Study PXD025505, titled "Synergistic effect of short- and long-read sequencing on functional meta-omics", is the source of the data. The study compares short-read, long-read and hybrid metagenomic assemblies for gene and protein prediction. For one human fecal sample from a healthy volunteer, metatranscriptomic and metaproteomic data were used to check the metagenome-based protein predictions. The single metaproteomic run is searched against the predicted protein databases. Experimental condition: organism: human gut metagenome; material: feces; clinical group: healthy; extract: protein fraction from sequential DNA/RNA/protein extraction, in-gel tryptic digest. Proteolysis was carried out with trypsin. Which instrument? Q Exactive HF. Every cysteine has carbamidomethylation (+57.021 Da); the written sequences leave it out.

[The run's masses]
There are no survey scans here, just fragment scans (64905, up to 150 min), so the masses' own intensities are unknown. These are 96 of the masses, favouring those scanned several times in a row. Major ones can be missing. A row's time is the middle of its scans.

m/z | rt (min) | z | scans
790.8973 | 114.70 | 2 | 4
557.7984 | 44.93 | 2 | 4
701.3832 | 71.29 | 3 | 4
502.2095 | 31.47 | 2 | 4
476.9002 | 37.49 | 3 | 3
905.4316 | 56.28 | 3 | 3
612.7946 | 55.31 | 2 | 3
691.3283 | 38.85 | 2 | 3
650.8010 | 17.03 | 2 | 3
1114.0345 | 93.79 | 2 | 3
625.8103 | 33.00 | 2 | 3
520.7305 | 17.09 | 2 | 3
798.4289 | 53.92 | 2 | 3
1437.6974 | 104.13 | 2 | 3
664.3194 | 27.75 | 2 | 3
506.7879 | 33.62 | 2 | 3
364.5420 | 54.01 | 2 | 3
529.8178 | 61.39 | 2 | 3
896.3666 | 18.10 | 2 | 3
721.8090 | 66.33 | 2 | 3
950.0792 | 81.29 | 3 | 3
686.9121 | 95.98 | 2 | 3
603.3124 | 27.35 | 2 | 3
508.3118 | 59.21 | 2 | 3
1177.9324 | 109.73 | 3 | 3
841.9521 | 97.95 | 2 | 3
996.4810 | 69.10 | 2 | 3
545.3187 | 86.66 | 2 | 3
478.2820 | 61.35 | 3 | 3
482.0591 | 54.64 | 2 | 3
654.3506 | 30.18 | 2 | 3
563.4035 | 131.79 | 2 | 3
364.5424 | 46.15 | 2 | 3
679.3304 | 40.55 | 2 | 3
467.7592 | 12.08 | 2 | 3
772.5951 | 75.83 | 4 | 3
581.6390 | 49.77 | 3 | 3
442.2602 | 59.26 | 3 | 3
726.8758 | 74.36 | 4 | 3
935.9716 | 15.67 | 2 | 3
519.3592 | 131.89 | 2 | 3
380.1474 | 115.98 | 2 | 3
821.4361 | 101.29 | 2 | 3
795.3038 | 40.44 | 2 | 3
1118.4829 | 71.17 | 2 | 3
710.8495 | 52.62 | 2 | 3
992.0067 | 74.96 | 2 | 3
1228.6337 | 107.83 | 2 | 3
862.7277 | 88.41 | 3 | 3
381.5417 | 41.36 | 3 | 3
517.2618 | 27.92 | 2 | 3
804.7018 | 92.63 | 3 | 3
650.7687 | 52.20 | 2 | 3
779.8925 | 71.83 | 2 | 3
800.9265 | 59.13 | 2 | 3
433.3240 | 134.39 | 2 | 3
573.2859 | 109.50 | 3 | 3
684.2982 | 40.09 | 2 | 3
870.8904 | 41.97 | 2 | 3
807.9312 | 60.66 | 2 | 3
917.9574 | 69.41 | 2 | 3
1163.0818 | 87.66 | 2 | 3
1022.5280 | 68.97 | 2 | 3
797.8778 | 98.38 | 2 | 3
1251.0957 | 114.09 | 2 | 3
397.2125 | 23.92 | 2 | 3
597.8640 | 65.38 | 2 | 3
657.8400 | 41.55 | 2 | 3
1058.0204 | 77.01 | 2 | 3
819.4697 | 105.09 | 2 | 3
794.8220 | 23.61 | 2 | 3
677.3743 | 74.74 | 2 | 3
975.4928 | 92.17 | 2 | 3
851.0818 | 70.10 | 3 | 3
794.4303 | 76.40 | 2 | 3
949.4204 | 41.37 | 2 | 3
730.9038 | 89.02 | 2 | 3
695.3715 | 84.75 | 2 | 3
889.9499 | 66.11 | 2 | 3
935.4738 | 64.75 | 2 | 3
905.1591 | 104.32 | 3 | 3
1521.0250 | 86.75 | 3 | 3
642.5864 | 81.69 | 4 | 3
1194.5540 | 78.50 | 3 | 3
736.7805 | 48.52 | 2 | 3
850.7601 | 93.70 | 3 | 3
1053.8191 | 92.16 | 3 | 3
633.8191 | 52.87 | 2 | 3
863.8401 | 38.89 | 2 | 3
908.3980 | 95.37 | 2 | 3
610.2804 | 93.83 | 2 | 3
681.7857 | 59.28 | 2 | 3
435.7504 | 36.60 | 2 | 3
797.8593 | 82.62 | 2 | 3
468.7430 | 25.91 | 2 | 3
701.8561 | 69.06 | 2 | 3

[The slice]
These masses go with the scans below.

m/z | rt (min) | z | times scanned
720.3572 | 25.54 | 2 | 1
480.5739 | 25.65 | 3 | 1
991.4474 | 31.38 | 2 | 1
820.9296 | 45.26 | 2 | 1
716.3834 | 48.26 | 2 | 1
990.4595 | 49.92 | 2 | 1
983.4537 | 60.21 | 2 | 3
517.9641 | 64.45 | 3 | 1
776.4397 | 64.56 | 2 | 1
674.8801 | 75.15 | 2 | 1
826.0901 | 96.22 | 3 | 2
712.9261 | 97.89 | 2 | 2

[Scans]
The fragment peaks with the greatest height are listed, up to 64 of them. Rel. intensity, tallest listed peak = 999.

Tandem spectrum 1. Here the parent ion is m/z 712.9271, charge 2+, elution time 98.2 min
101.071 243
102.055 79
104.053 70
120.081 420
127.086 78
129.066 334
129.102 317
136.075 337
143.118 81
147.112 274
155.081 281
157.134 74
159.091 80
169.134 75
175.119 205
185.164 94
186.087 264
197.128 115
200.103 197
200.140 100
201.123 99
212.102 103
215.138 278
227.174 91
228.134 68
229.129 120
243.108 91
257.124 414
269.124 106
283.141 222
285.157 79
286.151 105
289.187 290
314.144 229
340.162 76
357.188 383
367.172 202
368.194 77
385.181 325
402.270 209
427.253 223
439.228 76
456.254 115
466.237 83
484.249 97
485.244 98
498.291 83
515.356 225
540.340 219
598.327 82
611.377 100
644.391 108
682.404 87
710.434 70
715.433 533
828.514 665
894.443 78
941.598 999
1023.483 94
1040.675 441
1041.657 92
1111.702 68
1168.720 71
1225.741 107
Annotation: {"941.598": "y9", "828.514": "y8", "715.433": "y7", "1040.675": "y10", "257.124": "b4", "357.188": "a6", "129.066": "b2", "385.181": "b6", "129.102": "y1-H2O", "289.187": "y3", "147.112": "y1", "186.087": "int(AGG)", "101.071": "a2", "314.144": "b5", "515.356": "y5", "427.253": "int(LLAE)", "402.270": "y4", "367.172": "b6-H2O", "200.103": "b3", "229.129": "a4", "456.254": "a7", "644.391": "y6", "1225.741": "y13", "286.151": "a5", "200.140": "y2-H2O", "201.123": "y2-NH3", "484.249": "b7", "227.174": "int(LL)", "466.237": "b7-H2O", "285.157": "int(GGAV)", "102.055": "immonium E", "1168.720": "y12", "228.134": "int(GAV)", "1111.702": "y11"}
Ranking:
  GAAGGAVLLAELLAAK (99%)

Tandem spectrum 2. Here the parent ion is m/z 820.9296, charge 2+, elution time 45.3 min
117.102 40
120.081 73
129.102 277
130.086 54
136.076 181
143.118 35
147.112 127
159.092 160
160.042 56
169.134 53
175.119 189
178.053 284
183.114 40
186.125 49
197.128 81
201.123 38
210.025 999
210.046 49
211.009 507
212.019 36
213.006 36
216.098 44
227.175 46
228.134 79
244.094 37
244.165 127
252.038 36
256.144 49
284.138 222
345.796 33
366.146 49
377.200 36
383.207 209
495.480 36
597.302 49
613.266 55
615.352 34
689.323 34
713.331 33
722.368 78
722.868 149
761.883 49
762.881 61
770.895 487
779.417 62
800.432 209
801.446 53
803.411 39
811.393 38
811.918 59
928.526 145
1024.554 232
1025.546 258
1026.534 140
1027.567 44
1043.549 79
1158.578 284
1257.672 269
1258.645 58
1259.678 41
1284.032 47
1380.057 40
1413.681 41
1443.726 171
Annotation: {"770.895": "y13²⁺", "1158.578": "y10", "1257.672": "y11", "1025.546": "y9-H2O", "383.207": "b3", "175.119": "y1", "1443.726": "y12", "159.092": "immonium W", "722.868": "y12²⁺+i", "928.526": "y8", "1026.534": "y9-NH3", "197.128": "b2", "1043.549": "y9", "722.368": "y12²⁺", "811.918": "precursor-NH3²⁺", "169.134": "a2", "761.883": "y13-H2O²⁺", "597.302": "b5", "615.352": "y5"}
Ranking:
  VPWVDDQGKVQVNR picked at isotope +1 (99%)

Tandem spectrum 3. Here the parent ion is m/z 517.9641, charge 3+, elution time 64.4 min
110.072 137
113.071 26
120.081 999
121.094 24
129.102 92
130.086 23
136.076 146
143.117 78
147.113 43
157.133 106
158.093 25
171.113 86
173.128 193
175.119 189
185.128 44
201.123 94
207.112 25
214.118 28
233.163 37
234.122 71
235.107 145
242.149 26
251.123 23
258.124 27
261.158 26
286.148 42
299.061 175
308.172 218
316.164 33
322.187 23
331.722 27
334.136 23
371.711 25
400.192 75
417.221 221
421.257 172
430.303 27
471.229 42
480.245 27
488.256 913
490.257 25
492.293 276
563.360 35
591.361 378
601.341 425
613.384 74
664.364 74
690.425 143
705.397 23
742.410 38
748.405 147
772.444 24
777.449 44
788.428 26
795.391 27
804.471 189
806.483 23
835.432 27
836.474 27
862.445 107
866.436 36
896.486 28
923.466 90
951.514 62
Annotation: {"120.081": "immonium F", "488.256": "y4", "601.341": "y5", "591.361": "b6", "492.293": "b5", "417.221": "y3", "308.172": "b3", "804.471": "b8", "175.119": "y1", "421.257": "b4", "748.405": "y6", "690.425": "b7", "110.072": "immonium H", "862.445": "y7", "157.133": "int(IA-CO)", "171.113": "b2", "143.117": "a2", "400.192": "y3-NH3", "185.128": "int(IA)", "286.148": "y2-NH3", "471.229": "y4-NH3", "233.163": "int(FL-CO)", "214.118": "int(VN)", "261.158": "int(FL)", "158.093": "y1-NH3", "322.187": "int(HIA)"}
Ranking:
  AVHIAVVNFLANQR (99%)

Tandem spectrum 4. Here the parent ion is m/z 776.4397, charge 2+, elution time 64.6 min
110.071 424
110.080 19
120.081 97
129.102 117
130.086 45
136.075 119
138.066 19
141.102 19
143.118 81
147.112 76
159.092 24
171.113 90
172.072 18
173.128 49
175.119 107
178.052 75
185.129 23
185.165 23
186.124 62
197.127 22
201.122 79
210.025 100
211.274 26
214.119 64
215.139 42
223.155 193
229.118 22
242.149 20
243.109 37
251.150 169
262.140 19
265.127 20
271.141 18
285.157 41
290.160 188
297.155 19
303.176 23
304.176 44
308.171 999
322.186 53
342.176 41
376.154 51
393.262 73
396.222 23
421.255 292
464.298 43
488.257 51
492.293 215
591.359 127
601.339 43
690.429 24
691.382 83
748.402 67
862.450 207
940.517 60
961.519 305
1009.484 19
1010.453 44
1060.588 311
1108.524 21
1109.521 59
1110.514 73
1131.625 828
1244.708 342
The same neutral mass as scan 3, in a different charge state and at about the same time. Recurring here: that scan's b5, b6, b7, y1, y4, y5, y6 and y7.
Annotation: {"308.171": "b3", "1131.625": "y10", "110.071": "immonium H", "1244.708": "y11", "1060.588": "y9", "961.519": "y8", "421.255": "b4", "492.293": "b5", "862.450": "y7", "223.155": "int(HI-CO)", "290.160": "b3-H2O", "251.150": "int(HI)", "591.359": "b6", "175.119": "y1", "120.081": "immonium F", "171.113": "b2", "691.382": "y12²⁺", "143.118": "a2", "393.262": "a4", "748.402": "y6", "214.119": "int(VN)", "186.124": "int(VN-CO)", "322.186": "int(HIA)", "488.257": "y4", "601.339": "y5", "464.298": "a5", "243.109": "int(NQ)", "690.429": "b7", "185.129": "int(IA)", "303.176": "y2"}
Ranking:
  AVHIAVVNFLANQR (99%)

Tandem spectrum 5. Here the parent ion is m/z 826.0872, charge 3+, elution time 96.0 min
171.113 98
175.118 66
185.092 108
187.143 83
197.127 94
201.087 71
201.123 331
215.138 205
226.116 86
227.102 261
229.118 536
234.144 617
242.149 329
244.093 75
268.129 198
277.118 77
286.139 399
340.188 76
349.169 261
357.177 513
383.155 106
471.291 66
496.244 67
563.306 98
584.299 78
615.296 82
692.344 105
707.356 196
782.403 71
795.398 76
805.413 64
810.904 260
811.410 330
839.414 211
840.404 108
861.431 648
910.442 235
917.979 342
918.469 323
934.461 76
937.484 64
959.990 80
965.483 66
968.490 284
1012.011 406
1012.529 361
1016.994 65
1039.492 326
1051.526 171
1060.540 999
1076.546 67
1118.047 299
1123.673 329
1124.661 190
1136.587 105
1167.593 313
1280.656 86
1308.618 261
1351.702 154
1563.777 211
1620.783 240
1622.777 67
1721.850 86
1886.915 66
Annotation: {"1060.540": "y20²⁺", "861.431": "y16²⁺", "234.144": "y2", "229.118": "int(ID)", "357.177": "b4", "1012.011": "y19²⁺", "286.139": "int(GID)", "917.979": "y17²⁺", "201.123": "int(ID-CO)", "811.410": "y15²⁺+i", "242.149": "b3", "1039.492": "y9", "1167.593": "y10", "1118.047": "y21²⁺", "968.490": "y18²⁺", "349.169": "y3", "810.904": "y15²⁺", "1620.783": "y15", "910.442": "y8", "839.414": "y7", "1563.777": "y14", "215.138": "int(TL)", "1051.526": "y20-H2O²⁺", "1351.702": "y12", "185.092": "int(PS)", "692.344": "y6", "171.113": "int(GI)", "563.306": "y5", "197.127": "int(TL-H2O)", "1280.656": "y11", "1721.850": "y16", "187.143": "int(TL-CO)", "959.990": "y18-NH3²⁺", "584.299": "y10²⁺", "277.118": "int(FE)", "201.087": "int(EA)", "782.403": "y14²⁺"}
Ranking:
  AGIDPSTLTGPDAIKEAFETIDSK (99%)

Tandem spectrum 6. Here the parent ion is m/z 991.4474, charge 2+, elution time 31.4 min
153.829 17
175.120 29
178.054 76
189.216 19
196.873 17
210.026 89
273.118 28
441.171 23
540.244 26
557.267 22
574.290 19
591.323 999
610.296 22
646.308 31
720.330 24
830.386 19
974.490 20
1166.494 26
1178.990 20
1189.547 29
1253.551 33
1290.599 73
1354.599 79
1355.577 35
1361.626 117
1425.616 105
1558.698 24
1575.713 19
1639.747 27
Annotation: {"1361.626": "y13-CH4SO", "1425.616": "y13", "1354.599": "y12", "1290.599": "y12-CH4SO", "1253.551": "y11", "1189.547": "y11-CH4SO", "175.120": "y1", "273.118": "b3", "540.244": "b7-NH3", "1166.494": "y10", "720.330": "y6", "441.171": "b6-NH3", "610.296": "b8-H2O", "557.267": "b7"}
Ranking:
  ASNAGGVATSGLEM[Oxidation]SQNSER (90%)

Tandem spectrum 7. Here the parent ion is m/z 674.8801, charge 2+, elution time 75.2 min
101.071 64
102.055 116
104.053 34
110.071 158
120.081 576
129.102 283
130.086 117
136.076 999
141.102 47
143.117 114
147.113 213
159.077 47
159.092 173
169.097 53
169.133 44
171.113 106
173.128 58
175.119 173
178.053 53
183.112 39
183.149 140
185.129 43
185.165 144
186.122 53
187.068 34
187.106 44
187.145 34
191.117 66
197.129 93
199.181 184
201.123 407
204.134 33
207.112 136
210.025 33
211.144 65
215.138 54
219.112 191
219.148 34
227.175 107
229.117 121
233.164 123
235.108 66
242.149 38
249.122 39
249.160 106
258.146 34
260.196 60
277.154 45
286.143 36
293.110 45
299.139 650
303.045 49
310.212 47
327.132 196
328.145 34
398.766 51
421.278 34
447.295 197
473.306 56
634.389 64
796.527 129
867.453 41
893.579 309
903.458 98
Annotation: {"136.076": "immonium Y", "299.139": "a2", "893.579": "y8", "129.102": "y1-H2O", "147.113": "y1", "447.295": "y8²⁺", "327.132": "b2", "796.527": "y7", "130.086": "y1-NH3", "102.055": "immonium E", "634.389": "int(PPLINV)", "260.196": "y2", "473.306": "y4", "398.766": "y7²⁺", "421.278": "int(PPLI)"}
Ranking:
  YYEPPLINVIK (98%)

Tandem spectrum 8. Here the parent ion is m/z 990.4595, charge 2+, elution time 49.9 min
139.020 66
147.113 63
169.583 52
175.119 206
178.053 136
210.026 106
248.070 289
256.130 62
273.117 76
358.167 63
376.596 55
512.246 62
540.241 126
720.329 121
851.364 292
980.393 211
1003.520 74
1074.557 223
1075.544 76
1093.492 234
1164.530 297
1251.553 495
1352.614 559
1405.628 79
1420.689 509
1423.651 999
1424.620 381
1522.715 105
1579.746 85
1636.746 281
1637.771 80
Annotation: none made
Ranking: no reliable match

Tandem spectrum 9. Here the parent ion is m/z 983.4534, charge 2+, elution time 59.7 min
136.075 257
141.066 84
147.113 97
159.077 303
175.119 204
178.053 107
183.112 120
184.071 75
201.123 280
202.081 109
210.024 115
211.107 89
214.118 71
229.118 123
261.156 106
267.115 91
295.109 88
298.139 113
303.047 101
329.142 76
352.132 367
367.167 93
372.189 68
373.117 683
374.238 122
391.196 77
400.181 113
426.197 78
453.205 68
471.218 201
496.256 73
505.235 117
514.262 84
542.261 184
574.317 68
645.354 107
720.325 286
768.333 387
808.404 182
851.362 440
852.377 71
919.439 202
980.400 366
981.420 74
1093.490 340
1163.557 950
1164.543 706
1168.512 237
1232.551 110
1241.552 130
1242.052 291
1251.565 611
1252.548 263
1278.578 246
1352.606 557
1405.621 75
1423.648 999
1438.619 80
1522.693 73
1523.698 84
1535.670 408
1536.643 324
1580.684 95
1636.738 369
Annotation: {"851.362": "y7", "980.400": "y8", "1093.490": "y9", "159.077": "b2", "720.325": "y6", "175.119": "y1", "505.235": "y4", "141.066": "b2-H2O", "391.196": "y3"}
Ranking:
  ASNAGGVATSGLEMSQNSER (90%)

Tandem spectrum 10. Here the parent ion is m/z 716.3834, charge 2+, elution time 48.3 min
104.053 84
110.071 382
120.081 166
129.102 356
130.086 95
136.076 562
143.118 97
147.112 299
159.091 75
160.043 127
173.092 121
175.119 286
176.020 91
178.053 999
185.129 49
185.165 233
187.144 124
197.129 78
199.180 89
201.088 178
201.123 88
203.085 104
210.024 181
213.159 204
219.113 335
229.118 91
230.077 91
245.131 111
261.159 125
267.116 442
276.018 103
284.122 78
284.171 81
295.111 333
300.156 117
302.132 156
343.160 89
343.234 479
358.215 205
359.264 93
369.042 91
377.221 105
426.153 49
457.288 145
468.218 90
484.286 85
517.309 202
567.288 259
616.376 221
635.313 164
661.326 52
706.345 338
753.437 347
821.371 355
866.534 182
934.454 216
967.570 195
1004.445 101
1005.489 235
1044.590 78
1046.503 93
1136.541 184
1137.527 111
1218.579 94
Annotation: {"136.076": "immonium Y", "110.071": "immonium H", "753.437": "y7", "175.119": "y1", "616.376": "y6", "517.309": "y5", "967.570": "y9", "201.088": "b2", "302.132": "b3", "173.092": "a2", "377.221": "y7²⁺", "484.286": "y9²⁺", "284.122": "b3-H2O", "661.326": "b6-H2O"}
Ranking:
  AETYTLHVAGLTR (99%)

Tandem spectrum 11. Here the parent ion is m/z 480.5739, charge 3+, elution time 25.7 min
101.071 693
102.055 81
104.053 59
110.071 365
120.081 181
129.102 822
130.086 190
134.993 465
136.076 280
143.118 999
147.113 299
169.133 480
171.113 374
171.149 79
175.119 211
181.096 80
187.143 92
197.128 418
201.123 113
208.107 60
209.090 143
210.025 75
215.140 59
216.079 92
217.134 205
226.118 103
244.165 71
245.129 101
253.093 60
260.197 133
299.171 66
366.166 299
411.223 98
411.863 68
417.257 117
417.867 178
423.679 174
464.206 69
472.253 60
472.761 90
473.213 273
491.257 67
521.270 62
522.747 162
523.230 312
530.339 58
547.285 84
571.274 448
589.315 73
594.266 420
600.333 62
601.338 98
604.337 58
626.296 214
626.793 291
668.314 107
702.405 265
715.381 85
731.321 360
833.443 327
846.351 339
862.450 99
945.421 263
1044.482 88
Annotation: {"143.118": "a2", "101.071": "immonium Q", "169.133": "int(PV-CO)", "571.274": "y10²⁺", "594.266": "y5", "197.128": "int(PV)", "171.113": "b2", "110.071": "immonium H", "731.321": "y6", "846.351": "y7", "523.230": "y4", "366.166": "y6²⁺", "626.793": "y11-NH3²⁺", "473.213": "y8²⁺", "945.421": "y8", "626.296": "y11-H2O²⁺", "175.119": "y1", "423.679": "y7²⁺", "522.747": "y9²⁺", "226.118": "int(QP)", "411.223": "int(PVVD)", "1044.482": "y9", "464.206": "y8-H2O²⁺", "299.171": "b3", "253.093": "int(DH)"}
Ranking:
  GLQPVVDHATCSR (99%)

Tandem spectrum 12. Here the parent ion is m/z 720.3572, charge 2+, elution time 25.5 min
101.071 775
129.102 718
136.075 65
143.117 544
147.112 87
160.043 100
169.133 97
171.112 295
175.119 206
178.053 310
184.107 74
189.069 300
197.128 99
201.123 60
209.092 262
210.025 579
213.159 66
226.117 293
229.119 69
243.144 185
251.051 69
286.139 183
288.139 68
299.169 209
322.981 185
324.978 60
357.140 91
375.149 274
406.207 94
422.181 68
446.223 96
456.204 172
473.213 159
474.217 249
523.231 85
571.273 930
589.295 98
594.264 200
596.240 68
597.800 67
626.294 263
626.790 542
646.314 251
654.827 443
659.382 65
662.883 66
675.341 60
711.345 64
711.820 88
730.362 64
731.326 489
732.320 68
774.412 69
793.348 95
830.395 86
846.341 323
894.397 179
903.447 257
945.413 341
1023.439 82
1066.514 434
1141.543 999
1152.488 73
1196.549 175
Same neutral mass as scan 11, in a different charge state and at about the same time. The peaks in common include that scan's y1, y4, y5, y6, y7, y8, y8²⁺ and y10²⁺.
Annotation: {"1141.543": "y10", "571.273": "y10²⁺", "101.071": "immonium Q", "143.117": "a2", "626.790": "y11-NH3²⁺", "731.326": "y6", "945.413": "y8", "846.341": "y7", "171.112": "b2", "226.117": "int(QP)", "626.294": "y11-H2O²⁺", "299.169": "b3", "175.119": "y1", "594.264": "y5", "473.213": "y8²⁺", "197.128": "int(PV)", "169.133": "int(PV-CO)", "523.231": "y4", "422.181": "y3", "711.345": "precursor-H2O²⁺"}
Ranking:
  GLQPVVDHATCSR (99%)

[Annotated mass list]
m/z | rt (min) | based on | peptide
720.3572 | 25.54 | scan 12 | GLQPVVDHATCSR
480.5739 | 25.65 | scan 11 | GLQPVVDHATCSR
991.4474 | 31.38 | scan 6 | ASNAGGVATSGLEM[Oxidation]SQNSER
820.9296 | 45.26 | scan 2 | VPWVDDQGKVQVNR picked at isotope +1
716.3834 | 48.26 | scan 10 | AETYTLHVAGLTR
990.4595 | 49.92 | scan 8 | unassigned
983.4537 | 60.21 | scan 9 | ASNAGGVATSGLEMSQNSER
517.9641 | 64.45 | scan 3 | AVHIAVVNFLANQR
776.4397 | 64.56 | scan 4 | AVHIAVVNFLANQR
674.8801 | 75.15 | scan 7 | YYEPPLINVIK
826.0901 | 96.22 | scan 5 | AGIDPSTLTGPDAIKEAFETIDSK
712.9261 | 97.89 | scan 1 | GAAGGAVLLAELLAAK